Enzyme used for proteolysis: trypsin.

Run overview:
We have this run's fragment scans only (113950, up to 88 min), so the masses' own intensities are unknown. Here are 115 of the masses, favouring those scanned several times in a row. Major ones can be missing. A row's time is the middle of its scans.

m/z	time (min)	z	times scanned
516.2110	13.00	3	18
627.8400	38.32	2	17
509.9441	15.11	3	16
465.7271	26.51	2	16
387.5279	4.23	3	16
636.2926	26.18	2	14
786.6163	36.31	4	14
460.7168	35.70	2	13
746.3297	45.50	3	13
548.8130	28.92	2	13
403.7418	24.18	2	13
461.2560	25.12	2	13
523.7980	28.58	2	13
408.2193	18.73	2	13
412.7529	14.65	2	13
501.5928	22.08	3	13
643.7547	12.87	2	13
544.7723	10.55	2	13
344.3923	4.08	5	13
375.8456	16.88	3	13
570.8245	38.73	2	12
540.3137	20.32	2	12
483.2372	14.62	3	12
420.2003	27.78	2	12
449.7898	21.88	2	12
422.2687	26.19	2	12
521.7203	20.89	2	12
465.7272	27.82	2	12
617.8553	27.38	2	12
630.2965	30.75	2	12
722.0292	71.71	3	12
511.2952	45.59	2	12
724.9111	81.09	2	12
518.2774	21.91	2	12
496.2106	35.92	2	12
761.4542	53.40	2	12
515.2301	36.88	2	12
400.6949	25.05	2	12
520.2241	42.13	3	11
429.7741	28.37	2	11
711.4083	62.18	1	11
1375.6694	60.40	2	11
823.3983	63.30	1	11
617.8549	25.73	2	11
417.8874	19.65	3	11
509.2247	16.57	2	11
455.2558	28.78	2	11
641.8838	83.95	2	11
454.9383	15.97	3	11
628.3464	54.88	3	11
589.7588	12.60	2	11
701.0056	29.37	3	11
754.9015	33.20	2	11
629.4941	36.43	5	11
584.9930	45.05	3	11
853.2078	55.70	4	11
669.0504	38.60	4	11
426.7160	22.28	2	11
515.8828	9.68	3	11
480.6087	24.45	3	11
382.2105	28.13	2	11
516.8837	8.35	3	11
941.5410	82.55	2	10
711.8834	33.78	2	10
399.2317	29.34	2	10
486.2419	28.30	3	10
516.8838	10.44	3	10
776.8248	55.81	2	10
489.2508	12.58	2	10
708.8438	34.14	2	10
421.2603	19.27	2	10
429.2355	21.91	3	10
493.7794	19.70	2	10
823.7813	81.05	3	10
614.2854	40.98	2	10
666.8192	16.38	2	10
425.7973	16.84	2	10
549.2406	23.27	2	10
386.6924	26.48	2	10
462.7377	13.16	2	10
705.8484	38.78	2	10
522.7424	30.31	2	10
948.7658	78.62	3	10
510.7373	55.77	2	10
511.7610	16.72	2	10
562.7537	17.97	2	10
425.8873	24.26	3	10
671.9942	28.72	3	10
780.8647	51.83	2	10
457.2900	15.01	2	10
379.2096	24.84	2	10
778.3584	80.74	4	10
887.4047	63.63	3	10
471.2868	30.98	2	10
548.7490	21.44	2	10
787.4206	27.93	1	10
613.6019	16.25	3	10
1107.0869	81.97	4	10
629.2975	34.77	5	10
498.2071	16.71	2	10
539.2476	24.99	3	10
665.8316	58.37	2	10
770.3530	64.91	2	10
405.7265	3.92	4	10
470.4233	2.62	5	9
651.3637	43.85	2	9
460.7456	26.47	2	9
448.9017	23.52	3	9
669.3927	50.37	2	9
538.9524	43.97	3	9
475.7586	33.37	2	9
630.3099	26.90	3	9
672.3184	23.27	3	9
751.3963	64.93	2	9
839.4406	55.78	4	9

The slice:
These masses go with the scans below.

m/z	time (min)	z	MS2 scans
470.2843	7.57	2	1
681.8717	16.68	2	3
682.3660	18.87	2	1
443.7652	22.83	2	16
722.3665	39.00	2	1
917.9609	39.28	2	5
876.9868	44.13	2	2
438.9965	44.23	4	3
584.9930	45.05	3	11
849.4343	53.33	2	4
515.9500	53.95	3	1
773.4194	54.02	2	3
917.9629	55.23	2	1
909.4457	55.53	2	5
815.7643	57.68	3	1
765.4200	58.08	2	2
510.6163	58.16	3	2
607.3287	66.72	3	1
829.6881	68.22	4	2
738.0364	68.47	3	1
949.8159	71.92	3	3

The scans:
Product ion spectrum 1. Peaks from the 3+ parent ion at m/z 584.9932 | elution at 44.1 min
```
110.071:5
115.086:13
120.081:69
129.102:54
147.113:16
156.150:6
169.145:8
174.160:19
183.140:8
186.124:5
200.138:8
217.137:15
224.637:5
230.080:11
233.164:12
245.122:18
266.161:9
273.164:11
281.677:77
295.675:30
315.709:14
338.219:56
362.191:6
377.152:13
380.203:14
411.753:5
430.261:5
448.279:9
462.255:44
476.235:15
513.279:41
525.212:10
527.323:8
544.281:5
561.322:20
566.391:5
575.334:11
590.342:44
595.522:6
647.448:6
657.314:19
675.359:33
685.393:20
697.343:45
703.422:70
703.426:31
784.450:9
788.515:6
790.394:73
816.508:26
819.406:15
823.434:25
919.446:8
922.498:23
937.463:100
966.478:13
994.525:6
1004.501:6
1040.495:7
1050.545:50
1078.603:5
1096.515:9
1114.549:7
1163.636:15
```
Sequence: KHNPLILFDNVISDK (99%)
Annotation:
imm. H: 110.07
imm. F: 120.08
y1-H2O: 129.10
y1: 147.11
b2: 266.16
b5++: 295.68
b3-H2O: 362.19
b3: 380.20
y4: 462.26
y5: 561.32
b5: 590.34
b6: 703.43
a7: 788.52
y7: 790.39
b7: 816.51
y8-H2O: 919.45
y8: 937.46
y9: 1050.55
b9: 1078.60
y10: 1163.64

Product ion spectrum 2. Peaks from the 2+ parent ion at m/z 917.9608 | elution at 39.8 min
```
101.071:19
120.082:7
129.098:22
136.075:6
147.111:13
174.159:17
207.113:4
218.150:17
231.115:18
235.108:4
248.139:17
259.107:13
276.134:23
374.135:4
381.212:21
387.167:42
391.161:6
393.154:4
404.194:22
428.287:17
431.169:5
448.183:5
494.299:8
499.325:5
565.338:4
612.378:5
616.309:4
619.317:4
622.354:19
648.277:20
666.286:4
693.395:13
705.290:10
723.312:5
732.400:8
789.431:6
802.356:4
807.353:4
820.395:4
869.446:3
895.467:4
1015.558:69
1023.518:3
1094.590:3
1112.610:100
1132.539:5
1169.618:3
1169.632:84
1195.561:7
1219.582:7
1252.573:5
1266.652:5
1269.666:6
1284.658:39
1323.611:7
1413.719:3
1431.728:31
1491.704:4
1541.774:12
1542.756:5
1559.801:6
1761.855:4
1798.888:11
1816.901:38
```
Sequence: QFQFDGPPPQAGAIYAK (99%)
Annotation:
a1: 101.07
imm. F: 120.08
imm. Y: 136.08
y1: 147.11
YA-CO internal: 207.11
y2: 218.15
YA internal: 235.11
a2: 248.14
b2-NH3: 259.11
b2: 276.13
y3: 381.21
b3-NH3: 387.17
QFD internal: 391.16
b3: 404.19
QFDG internal: 448.18
y4: 494.30
y5: 565.34
y6: 622.35
b5-H2O: 648.28
b5: 666.29
y7: 693.40
b6-H2O: 705.29
b6: 723.31
b7-H2O: 802.36
y10: 1015.56
y11: 1112.61
y12: 1169.63
b11-H2O: 1195.56
b12-H2O: 1252.57
y13-H2O: 1266.65
y13: 1284.66
b13-H2O: 1323.61
y14-H2O: 1413.72
y14: 1431.73
y15-H2O: 1541.77
y15-NH3: 1542.76
y15: 1559.80

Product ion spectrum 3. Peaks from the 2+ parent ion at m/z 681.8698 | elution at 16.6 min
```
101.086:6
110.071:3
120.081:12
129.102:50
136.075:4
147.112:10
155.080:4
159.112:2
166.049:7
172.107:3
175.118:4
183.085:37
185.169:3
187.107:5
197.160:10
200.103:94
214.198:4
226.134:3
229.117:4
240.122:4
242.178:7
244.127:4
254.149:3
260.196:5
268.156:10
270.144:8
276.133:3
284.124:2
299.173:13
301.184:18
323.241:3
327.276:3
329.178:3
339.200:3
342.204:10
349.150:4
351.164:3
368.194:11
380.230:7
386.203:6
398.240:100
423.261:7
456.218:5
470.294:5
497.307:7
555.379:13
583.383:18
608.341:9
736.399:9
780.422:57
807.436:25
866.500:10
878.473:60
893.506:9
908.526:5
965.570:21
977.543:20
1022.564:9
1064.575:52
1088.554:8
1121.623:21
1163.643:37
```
Sequence: AQVSVAAQNAYLK (99%)
Annotation:
y1-H2O: 129.10
imm. Y: 136.08
y1: 147.11
VS-CO internal: 159.11
a2: 172.11
VS internal: 187.11
b2: 200.10
y2: 260.20
b3: 299.17
NAY internal: 349.15
b4-H2O: 368.19
b4: 386.20
y3: 423.26
y5: 608.34
y6: 736.40
y7: 807.44
y8: 878.47
y9: 977.54
y10: 1064.58
y11: 1163.64
Apparently also in the isolation window: KIVEIPGEVPPGK (2+), giving y4 398.24, b4 470.29, y5 497.31, b5 583.38, y8 780.42, b8 866.50, y9 893.51, b9 965.57, y11 1121.62

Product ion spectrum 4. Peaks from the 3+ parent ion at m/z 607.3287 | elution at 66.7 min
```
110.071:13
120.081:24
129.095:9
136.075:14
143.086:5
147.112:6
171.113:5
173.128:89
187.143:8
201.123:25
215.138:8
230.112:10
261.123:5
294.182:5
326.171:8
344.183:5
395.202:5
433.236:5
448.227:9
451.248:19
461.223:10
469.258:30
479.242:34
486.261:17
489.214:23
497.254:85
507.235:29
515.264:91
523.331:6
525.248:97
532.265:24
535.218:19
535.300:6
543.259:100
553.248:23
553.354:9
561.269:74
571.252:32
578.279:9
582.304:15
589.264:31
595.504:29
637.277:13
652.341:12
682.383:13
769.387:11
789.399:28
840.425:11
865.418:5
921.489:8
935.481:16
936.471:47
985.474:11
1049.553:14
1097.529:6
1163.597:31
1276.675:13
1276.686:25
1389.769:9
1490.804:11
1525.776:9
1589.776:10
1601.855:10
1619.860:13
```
Sequence: SIETIINIFHQYSVR (99%)
Annotation:
imm. H: 110.07
imm. F: 120.08
imm. Y: 136.08
a2: 173.13
b2: 201.12
IET-H2O internal: 326.17
IET internal: 344.18
y6++: 395.20
y9++: 582.30
y5: 652.34
y6: 789.40
y7: 936.47
y8: 1049.55
y9: 1163.60
y10: 1276.68
y11: 1389.77
y12: 1490.80
y13-H2O: 1601.86
y13: 1619.86

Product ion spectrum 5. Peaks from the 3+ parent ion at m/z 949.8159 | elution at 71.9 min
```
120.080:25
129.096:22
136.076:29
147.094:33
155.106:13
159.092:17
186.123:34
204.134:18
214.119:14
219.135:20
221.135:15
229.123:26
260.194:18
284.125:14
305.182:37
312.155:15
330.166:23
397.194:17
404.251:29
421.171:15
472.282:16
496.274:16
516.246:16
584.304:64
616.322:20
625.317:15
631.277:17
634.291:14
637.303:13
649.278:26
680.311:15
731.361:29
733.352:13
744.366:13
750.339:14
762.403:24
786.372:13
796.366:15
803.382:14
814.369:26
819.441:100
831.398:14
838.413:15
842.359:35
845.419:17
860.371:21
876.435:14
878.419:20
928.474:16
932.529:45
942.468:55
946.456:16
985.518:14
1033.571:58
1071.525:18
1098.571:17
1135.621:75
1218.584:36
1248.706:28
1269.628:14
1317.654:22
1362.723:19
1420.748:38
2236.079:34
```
Sequence: LPTAAVFDLGGGSTQIVFEPNFPPNEK picked at isotope +2 (50%); alternatively LPTAAVFDLGGGSTQ(+0.98)IVFEPNFPPNEK picked at isotope +1 (40%)
Annotation (first sequence):
imm. F: 120.08
y5: 584.30
y7: 845.42
y8: 942.47
y9: 1071.53
y10: 1218.58
y11: 1317.65

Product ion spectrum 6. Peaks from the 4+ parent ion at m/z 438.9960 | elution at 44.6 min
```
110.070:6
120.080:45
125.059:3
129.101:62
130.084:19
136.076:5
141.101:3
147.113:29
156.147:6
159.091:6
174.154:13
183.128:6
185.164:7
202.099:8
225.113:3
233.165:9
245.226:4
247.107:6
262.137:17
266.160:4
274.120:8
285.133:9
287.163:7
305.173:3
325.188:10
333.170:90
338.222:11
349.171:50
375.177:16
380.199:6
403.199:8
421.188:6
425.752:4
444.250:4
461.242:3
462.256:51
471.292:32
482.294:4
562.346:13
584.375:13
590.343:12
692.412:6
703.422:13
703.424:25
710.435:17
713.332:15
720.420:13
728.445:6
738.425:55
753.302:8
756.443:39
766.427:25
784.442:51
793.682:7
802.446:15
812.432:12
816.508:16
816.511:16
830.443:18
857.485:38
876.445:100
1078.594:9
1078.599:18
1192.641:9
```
Same neutral mass as scan 1, at another charge. Shared peaks include scan 1's b2, b3, b5, b6, b7, b9, y1 and y4.
Sequence: KHNPLILFDNVISDK (99%)
Annotation:
imm. H: 110.07
imm. F: 120.08
y1-H2O: 129.10
y1-NH3: 130.08
y1: 147.11
y2: 262.14
b2: 266.16
b5-NH3++: 287.16
NPL internal: 325.19
y3: 349.17
b3: 380.20
y4-H2O: 444.25
y4: 462.26
b8++: 482.29
a5: 562.35
PLILF internal: 584.38
b5: 590.34
b6: 703.42
b7: 816.51
b9: 1078.60
b10: 1192.64

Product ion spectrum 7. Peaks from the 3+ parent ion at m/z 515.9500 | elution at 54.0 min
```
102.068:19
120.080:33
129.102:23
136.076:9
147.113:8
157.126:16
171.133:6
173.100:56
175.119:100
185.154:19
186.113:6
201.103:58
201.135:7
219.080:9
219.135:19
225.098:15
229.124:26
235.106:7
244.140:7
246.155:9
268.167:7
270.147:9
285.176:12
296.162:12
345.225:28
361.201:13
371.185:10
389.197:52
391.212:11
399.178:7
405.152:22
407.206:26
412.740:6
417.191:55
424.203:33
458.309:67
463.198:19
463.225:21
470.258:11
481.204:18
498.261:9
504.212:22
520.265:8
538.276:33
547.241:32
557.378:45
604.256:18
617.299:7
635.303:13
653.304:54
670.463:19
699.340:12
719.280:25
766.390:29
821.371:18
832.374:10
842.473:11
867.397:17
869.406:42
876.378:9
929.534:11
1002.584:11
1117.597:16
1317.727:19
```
Sequence: M(+15.99)AADVLGSDLVLVAR (99%)
Annotation:
y1: 175.12
b2: 219.08
y2: 246.16
y3: 345.23
y4: 458.31
b5: 504.21
y5: 557.38
b6: 617.30
y6: 670.46
b9: 876.38
y9: 929.53

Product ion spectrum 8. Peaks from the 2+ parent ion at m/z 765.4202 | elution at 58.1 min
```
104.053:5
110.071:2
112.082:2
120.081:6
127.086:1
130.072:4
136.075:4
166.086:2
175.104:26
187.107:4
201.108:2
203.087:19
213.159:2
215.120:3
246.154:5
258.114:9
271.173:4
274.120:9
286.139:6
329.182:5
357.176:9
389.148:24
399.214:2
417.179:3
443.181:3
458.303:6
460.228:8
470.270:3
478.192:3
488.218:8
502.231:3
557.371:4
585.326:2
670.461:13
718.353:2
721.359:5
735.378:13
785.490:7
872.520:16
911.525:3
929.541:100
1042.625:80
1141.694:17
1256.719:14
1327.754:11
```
Compared with scan 7, the neutral mass is about 16.00 Da lighter. Shared peaks include scan 7's y2, y6 and y9. Moved by the same mass: that scan's b5 to 488.22.
Sequence: MAADVLGSDLVLVAR (99%)
Annotation:
imm. M: 104.05
b2: 203.09
VL internal: 213.16
y2: 246.15
b3: 274.12
ADV internal: 286.14
AADV internal: 357.18
b4: 389.15
b5: 488.22
y6: 670.46
y7: 785.49
y8: 872.52
y9-H2O: 911.53
y9: 929.54
y10: 1042.63
y11: 1141.69
y12: 1256.72
y13: 1327.75

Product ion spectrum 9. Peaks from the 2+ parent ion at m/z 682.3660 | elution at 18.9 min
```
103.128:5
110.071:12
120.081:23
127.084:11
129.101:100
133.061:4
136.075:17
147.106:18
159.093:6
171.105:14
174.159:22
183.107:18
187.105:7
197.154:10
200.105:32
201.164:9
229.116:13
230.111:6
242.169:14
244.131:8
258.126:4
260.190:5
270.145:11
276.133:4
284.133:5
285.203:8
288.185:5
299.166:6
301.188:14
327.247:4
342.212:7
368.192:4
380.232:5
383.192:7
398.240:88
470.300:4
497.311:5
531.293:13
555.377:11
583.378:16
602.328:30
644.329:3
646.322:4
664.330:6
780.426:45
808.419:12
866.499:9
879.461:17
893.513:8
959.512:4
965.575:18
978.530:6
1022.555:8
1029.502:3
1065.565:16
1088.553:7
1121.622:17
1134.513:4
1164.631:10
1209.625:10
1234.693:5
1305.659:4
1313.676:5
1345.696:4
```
Relative to scan 3, this peptide measures about 0.99 Da heavier. Shared peaks include that scan's b2. Shifted by that mass: scan 3's y7 to 808.42, y8 to 879.46, y9 to 978.53, y10 to 1065.57, y11 to 1164.63.
Sequence: AQVSVAAQN(+0.98)AYLK (70%); alternatively AQVSVAAQ(+0.98)NAYLK (15%); alternatively another sequence or form (15%)
Annotation (first sequence):
y1-H2O: 129.10
imm. Y: 136.08
b2: 200.11
b4-H2O: 368.19
y7: 808.42
y8: 879.46
y9: 978.53
y10: 1065.57
y11: 1164.63

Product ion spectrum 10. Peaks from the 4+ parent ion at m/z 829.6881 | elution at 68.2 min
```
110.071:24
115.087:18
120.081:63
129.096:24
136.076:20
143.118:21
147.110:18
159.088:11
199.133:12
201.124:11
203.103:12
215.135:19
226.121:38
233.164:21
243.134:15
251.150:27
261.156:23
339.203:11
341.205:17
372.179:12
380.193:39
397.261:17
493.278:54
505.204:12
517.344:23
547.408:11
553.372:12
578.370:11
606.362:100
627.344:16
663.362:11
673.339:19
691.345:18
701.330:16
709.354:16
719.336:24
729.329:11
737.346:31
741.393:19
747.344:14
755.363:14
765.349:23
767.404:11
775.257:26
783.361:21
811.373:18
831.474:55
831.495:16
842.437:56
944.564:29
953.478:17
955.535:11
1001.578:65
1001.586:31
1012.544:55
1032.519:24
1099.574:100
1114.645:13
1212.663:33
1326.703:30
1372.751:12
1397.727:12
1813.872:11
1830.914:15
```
Sequence: LHEILPQLGIEEIFGDNANLSGITNTEHLK (99%)
Annotation:
imm. H: 110.07
imm. F: 120.08
y3++: 199.13
LS internal: 201.12
PQ internal: 226.12
EI internal: 243.13
b2: 251.15
LPQ internal: 339.20
IEE internal: 372.18
b3: 380.19
y3: 397.26
b4: 493.28
a5: 578.37
b5: 606.36
y5: 627.34
y6: 741.39
b7: 831.47
y7: 842.44
b8: 944.56
y8: 955.54
b9: 1001.58
y9: 1012.54
y10: 1099.57
y11: 1212.66
y12: 1326.70
b12: 1372.75
y13: 1397.73
y17-NH3: 1813.87
y17: 1830.91

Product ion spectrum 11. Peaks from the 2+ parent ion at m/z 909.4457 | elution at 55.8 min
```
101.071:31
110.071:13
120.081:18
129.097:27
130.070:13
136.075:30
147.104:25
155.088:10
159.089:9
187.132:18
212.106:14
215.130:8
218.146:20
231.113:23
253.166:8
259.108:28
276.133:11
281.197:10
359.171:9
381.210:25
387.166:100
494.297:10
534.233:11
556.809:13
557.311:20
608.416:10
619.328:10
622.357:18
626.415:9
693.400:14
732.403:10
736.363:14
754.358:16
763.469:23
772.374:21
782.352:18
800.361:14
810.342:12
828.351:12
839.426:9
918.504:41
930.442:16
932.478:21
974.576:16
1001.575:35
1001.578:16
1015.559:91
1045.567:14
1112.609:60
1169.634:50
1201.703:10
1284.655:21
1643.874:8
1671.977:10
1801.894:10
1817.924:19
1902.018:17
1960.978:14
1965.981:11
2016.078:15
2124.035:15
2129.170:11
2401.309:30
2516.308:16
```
Compared with scan 2, the neutral mass is about 17.03 Da lighter. The peaks in common include that scan's y3, y4, y6, y7, y10, y11, y12 and y13. Moved by the same mass: scan 2's b2 to 259.11, b3 to 387.17.
Sequence: (-17.03)-QFQFDGPPPQAGAIYAK (99%)
Annotation:
imm. Q: 101.07
imm. F: 120.08
imm. Y: 136.08
a2: 231.11
b2: 259.11
FQ internal: 276.13
a3: 359.17
y3: 381.21
b3: 387.17
y4: 494.30
b4: 534.23
y11++: 556.81
y6: 622.36
y7: 693.40
y9: 918.50
y10: 1015.56
y11: 1112.61
y12: 1169.63
y13: 1284.66

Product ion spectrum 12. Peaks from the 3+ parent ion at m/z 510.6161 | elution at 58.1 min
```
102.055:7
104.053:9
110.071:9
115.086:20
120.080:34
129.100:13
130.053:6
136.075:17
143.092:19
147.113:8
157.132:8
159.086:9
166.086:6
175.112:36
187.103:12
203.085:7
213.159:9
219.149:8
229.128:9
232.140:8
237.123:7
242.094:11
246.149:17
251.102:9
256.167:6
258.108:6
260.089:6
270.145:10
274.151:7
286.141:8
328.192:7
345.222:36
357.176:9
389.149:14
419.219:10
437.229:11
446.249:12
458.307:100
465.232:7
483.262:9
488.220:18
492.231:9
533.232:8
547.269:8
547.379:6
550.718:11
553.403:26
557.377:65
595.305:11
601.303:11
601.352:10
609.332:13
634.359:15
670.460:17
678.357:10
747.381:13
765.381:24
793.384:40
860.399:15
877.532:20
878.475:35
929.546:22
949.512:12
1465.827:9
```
Same neutral mass as scan 8, in a different charge state and at about the same time. Shared peaks include scan 8's b2, b4, b5, y6 and y9.
Sequence: MAADVLGSDLVLVAR (99%)
Annotation:
imm. M: 104.05
b2: 203.09
y2-NH3: 229.13
AAD internal: 258.11
GSD internal: 260.09
ADV internal: 286.14
y3-NH3: 328.19
y3: 345.22
AADV internal: 357.18
b4: 389.15
y4: 458.31
b5: 488.22
y5: 557.38
b6: 601.30
y6: 670.46
y9: 929.55

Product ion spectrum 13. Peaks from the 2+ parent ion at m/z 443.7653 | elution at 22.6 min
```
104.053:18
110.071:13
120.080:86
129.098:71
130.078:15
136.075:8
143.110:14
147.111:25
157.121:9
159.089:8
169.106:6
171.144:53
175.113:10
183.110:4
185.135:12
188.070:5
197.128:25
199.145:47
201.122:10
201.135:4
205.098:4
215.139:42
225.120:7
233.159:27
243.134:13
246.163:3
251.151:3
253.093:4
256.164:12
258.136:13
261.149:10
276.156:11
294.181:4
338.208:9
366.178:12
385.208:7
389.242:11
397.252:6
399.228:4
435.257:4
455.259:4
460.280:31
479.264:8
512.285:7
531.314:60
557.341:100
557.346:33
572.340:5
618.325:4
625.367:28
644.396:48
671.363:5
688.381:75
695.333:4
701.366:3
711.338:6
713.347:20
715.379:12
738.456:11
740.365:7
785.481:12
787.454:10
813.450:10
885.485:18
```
Sequence: EIIAALEK (80%); alternatively EILAALEK (15%)
Annotation (first sequence):
y1: 147.11
a2: 215.14
b2-H2O: 225.12
b2: 243.13
IAA internal: 256.16
y2: 276.16
b3-H2O: 338.21
AALE internal: 385.21
y3: 389.24
prec-NH3++: 435.26
y4: 460.28
y5: 531.31
y6: 644.40

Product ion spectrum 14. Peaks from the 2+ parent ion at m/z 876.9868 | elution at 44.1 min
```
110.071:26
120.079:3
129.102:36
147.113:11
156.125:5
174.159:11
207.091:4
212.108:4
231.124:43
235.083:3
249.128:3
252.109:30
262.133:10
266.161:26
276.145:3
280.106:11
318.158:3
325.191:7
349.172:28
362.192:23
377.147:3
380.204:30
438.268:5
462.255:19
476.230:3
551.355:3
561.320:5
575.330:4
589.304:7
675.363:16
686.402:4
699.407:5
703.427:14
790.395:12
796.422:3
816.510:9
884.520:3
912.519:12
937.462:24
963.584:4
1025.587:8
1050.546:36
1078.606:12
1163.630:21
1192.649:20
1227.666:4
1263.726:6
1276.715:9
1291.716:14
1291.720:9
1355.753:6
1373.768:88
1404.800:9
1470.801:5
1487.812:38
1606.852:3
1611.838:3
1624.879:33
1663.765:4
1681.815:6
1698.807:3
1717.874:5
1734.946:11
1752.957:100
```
Same neutral mass as scan 1, at another charge and at about the same time. Shared peaks include scan 1's b9, y1, y4, y5, y7, y8, y9 and y10.
Sequence: KHNPLILFDNVISDK (99%)
Annotation:
imm. H: 110.07
imm. F: 120.08
y1-H2O: 129.10
y1: 147.11
HN internal: 252.11
b2: 266.16
y3: 349.17
b3-H2O: 362.19
FDN internal: 377.15
b3: 380.20
NPLI internal: 438.27
y4: 462.26
y5: 561.32
y6: 675.36
b6-NH3: 686.40
PLILFD internal: 699.41
b6: 703.43
y7: 790.40
b7: 816.51
y8: 937.46
b8: 963.58
y9: 1050.55
b9: 1078.61
y10: 1163.63
b10: 1192.65
a11: 1263.73
y11: 1276.72
b11: 1291.72
y12-H2O: 1355.75
y12: 1373.77
b12: 1404.80
y13: 1487.81
b14: 1606.85
y14: 1624.88
prec: 1752.96

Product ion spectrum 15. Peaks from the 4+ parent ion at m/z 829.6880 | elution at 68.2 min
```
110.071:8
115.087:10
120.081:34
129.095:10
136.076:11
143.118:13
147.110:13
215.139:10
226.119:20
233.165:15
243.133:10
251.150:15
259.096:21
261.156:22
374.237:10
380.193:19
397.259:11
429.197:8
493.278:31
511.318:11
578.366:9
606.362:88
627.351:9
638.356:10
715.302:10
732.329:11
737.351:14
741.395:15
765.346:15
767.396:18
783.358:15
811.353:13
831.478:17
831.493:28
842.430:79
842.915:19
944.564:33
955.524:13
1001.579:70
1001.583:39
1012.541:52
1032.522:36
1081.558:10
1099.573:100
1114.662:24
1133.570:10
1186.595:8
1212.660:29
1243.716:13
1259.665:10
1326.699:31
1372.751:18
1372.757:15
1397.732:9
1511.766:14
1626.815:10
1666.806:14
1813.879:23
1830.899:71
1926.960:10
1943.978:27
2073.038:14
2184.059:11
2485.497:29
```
The same precursor as scan 10 and at about the same time. Shared peaks include that scan's y7, y8, y9, y10, y11, y12, y13 and y17.
Sequence: LHEILPQLGIEEIFGDNANLSGITNTEHLK (99%)
Annotation:
imm. H: 110.07
imm. F: 120.08
y1: 147.11
IT internal: 215.14
PQ internal: 226.12
EI internal: 243.13
b2: 251.15
b3: 380.19
y3: 397.26
GIEE internal: 429.20
b4: 493.28
a5: 578.37
b5: 606.36
y5: 627.35
PQLGIE internal: 638.36
y6: 741.40
b7: 831.48
y7: 842.43
b8: 944.56
y8: 955.52
b9: 1001.58
y9: 1012.54
y10-H2O: 1081.56
y10: 1099.57
b10: 1114.66
y22++: 1186.60
y11: 1212.66
b11: 1243.72
y12: 1326.70
b12: 1372.75
y13: 1397.73
y14: 1511.77
y15: 1626.82
y16-NH3: 1666.81
y17-NH3: 1813.88
y17: 1830.90
y18-NH3: 1926.96
y18: 1943.98
y19: 2073.04
y20-H2O: 2184.06

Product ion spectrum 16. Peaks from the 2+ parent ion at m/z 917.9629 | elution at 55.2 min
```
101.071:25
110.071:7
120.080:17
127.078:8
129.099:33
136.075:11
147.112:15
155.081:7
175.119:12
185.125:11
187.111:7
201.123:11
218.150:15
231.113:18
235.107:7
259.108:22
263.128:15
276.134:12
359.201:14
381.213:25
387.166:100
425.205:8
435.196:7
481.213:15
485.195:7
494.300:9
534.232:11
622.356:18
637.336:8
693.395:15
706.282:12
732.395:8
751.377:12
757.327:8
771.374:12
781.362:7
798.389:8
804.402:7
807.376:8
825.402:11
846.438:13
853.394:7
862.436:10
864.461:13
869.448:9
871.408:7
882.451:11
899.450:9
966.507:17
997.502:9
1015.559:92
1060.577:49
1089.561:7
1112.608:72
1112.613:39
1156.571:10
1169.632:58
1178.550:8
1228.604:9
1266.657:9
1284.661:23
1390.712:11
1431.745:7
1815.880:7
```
Same precursor as scan 2, but 15 min later. The peaks in common include scan 2's y3, y4, y6, y7, y10, y11, y12 and y13.
Sequence: QFQFDGPPPQAGAIYAK (99%)
Annotation:
a1: 101.07
imm. F: 120.08
imm. Y: 136.08
y1: 147.11
GP internal: 155.08
y2-NH3: 201.12
y2: 218.15
YA internal: 235.11
b2-NH3: 259.11
b2: 276.13
y3: 381.21
b3-NH3: 387.17
y4: 494.30
b4-NH3: 534.23
y6: 622.36
y7: 693.40
b6-NH3: 706.28
y10: 1015.56
y11: 1112.61
y12: 1169.63
y13-H2O: 1266.66
y13: 1284.66

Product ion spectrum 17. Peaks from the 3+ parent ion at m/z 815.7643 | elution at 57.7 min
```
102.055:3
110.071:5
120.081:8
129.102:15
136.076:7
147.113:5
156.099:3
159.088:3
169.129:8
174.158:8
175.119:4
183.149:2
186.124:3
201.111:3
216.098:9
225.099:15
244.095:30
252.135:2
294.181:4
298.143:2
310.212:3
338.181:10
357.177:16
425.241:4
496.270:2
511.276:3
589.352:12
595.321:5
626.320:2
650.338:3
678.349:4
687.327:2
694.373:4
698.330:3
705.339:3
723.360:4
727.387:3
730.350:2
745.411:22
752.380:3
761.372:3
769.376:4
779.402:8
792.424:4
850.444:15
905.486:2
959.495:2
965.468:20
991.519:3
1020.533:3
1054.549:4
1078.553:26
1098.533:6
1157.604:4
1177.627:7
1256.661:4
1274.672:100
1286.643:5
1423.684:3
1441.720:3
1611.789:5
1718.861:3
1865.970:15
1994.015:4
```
Sequence: SHLLEPANALIEHDLAAAGVEFK (90%)
Annotation:
imm. E: 102.06
imm. H: 110.07
imm. F: 120.08
y1-H2O: 129.10
y1: 147.11
b2: 225.10
y2: 294.18
b3: 338.18
y8: 792.42
y10: 1020.53
y20++: 1054.55
y11: 1157.60
y12: 1286.64
y18: 1865.97

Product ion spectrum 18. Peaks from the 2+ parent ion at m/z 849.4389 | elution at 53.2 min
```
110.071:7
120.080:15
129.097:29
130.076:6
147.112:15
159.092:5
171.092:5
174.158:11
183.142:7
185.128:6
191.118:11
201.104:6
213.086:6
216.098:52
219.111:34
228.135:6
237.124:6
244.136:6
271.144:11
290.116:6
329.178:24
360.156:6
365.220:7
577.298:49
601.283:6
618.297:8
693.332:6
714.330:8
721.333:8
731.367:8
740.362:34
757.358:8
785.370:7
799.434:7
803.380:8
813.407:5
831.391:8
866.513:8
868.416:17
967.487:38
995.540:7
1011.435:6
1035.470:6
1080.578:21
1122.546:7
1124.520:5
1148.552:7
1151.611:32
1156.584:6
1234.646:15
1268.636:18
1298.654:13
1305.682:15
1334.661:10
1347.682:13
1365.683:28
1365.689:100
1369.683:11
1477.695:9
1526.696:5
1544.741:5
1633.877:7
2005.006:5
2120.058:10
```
Sequence: TNLAM(+15.99)ALVQYPDFAK (90%)
Annotation:
imm. F: 120.08
y1: 147.11
b2: 216.10
AM(+15.99)A internal: 290.12
b3: 329.18
PDF internal: 360.16
y3: 365.22
y5: 577.30
b6: 618.30
b7: 731.37
y6: 740.36
b8-NH3: 813.41
y7: 868.42
y8: 967.49
y9: 1080.58
y10: 1151.61
y11-CH4SO: 1234.65
y11: 1298.65
y12-CH4SO: 1305.68
y12: 1369.68

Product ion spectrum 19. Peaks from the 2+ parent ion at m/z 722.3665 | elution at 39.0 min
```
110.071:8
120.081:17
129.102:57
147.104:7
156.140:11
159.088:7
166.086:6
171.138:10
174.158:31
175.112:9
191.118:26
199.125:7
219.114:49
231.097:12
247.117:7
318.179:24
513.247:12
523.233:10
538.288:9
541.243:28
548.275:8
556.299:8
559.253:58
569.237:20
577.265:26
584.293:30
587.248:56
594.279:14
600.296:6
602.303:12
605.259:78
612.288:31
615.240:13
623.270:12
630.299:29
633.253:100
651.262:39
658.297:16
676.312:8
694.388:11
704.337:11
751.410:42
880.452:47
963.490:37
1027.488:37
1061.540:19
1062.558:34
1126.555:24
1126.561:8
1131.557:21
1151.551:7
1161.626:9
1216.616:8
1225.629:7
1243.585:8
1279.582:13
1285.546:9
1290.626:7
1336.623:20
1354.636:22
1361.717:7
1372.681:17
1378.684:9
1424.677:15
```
Sequence: AFVVM(+15.99)EGYSGLVR (99%)
Annotation:
imm. F: 120.08
a2: 191.12
b2: 219.11
b3: 318.18
y6: 694.39
y7: 751.41
y8: 880.45
y9-CH4SO: 963.49
y9: 1027.49
y10-CH4SO: 1062.56
y10: 1126.56
y11-CH4SO: 1161.63
y11: 1225.63
y12: 1372.68

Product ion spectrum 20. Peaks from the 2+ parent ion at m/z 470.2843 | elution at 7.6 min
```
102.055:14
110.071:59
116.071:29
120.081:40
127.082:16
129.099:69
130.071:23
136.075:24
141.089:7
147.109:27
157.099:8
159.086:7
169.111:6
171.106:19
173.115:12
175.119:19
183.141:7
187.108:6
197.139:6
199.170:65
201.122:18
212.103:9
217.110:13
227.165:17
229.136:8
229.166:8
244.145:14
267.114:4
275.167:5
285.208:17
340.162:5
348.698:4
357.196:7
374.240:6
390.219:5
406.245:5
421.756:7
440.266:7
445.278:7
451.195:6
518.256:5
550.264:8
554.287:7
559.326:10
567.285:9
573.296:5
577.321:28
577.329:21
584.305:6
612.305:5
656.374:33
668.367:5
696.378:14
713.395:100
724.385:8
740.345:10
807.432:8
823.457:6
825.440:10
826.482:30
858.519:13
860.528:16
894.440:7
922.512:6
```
Sequence: ILGPNAQVK (99%)
Annotation:
GPNA internal: 340.16
y3: 374.24
y4: 445.28
y5: 559.33
y6: 656.37
y7: 713.40
y8: 826.48

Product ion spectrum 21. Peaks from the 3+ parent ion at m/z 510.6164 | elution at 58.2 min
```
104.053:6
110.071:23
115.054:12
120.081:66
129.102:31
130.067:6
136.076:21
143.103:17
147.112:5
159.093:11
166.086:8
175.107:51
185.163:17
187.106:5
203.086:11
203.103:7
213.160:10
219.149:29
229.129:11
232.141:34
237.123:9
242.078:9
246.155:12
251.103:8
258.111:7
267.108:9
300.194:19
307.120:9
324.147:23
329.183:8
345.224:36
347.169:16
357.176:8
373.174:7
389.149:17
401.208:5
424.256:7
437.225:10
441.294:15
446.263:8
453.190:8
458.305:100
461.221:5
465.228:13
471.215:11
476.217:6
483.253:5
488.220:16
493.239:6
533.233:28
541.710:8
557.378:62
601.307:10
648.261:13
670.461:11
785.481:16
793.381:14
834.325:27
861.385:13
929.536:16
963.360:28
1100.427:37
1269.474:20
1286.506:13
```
The same precursor as scan 12 and at about the same time. Recurring here: that scan's b4, b5, b6, y3, y4, y5, y6 and y9.
Sequence: MAADVLGSDLVLVAR (99%)
Annotation:
imm. M: 104.05
b2: 203.09
y2-NH3: 229.13
y2: 246.16
y3: 345.22
AADV internal: 357.18
LGSD internal: 373.17
b4: 389.15
y4: 458.31
b5: 488.22
y5: 557.38
b6: 601.31
y6: 670.46
y7: 785.48
y9: 929.54

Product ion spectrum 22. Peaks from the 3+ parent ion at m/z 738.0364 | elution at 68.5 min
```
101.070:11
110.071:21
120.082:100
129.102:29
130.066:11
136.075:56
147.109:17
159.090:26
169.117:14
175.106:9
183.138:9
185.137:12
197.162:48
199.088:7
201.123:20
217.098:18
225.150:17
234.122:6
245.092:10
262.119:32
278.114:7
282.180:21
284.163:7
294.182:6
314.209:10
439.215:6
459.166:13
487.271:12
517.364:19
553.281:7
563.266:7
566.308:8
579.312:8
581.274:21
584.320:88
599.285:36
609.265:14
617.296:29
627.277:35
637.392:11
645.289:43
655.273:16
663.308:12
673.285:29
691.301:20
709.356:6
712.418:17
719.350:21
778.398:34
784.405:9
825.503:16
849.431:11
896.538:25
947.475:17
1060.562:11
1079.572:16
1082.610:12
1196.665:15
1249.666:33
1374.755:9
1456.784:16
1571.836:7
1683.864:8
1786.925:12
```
Sequence: FNYSQDFLNWALKPPGWK picked at isotope +1 (90%); alternatively FNYSQ(+0.98)DFLNWALKPPGWK (10%)
Annotation (first sequence):
imm. Q: 101.07
imm. F: 120.08
y1-H2O: 129.10
imm. Y: 136.08
imm. W: 159.09
a2: 234.12
b2-NH3: 245.09
b2: 262.12
y4: 487.27
y5: 584.32
y6: 712.42
y7: 825.50
y8: 896.54
y9: 1082.61
y10: 1196.67
y12: 1456.78
y13: 1571.84
y15: 1786.93

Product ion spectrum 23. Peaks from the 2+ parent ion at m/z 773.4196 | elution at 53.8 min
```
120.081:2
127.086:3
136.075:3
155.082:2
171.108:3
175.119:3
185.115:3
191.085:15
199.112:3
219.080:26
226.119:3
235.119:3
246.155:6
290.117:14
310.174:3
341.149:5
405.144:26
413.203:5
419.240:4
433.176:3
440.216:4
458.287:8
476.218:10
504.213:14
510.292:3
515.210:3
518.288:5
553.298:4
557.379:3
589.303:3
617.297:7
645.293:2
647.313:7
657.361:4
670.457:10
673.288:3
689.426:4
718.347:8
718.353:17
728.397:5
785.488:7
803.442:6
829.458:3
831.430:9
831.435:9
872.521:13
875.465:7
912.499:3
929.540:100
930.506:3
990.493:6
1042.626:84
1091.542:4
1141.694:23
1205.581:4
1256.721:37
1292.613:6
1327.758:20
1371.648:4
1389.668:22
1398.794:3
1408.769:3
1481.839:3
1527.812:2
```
Same neutral mass as scan 7, at another charge and at about the same time. Recurring here: that scan's b2, b5, b6, y1, y2, y5, y6 and y9.
Sequence: M(+15.99)AADVLGSDLVLVAR (99%)
Annotation:
b2-CH4SO: 155.08
y1: 175.12
a2: 191.09
b2: 219.08
b3-CH4SO: 226.12
y2: 246.16
b3: 290.12
b4: 405.14
b5-CH4SO: 440.22
a5: 476.22
b5: 504.21
b6-CH4SO: 553.30
y5: 557.38
a6: 589.30
b6: 617.30
y6: 670.46
y7: 785.49
y8: 872.52
y9: 929.54
y10: 1042.63
y11: 1141.69
y12: 1256.72
y13: 1327.76
y14: 1398.79
Apparently also in the isolation window: TPVDPHAIVPSNTDFAFSLYK (3+), giving y2 310.17, b4 413.20, y4 510.29, b6 647.31, y5 657.36, b7 718.35, y6 728.40, b8 831.44, y7 875.47, b9 930.51, y8 990.49, y9 1091.54, y10 1205.58, y11 1292.61, y12 1389.67

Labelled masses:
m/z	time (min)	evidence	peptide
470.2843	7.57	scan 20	ILGPNAQVK
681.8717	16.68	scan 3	AQVSVAAQNAYLK
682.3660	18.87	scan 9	AQVSVAAQN(+0.98)AYLK (site uncertain)
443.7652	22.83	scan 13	EIIAALEK (I or L uncertain)
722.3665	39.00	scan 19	AFVVM(+15.99)EGYSGLVR
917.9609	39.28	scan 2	QFQFDGPPPQAGAIYAK
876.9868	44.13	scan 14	KHNPLILFDNVISDK
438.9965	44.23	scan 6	KHNPLILFDNVISDK
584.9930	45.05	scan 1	KHNPLILFDNVISDK
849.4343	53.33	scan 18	TNLAM(+15.99)ALVQYPDFAK
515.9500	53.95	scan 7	M(+15.99)AADVLGSDLVLVAR
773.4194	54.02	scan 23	M(+15.99)AADVLGSDLVLVAR
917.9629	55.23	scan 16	QFQFDGPPPQAGAIYAK
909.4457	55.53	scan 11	(-17.03)-QFQFDGPPPQAGAIYAK
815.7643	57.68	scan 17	SHLLEPANALIEHDLAAAGVEFK
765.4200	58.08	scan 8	MAADVLGSDLVLVAR
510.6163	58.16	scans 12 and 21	MAADVLGSDLVLVAR
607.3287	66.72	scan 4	SIETIINIFHQYSVR
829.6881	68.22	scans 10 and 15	LHEILPQLGIEEIFGDNANLSGITNTEHLK
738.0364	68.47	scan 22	FNYSQDFLNWALKPPGWK picked at isotope +1
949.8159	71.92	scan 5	LPTAAVFDLGGGSTQIVFEPNFPPNEK picked at isotope +2 (uncertain)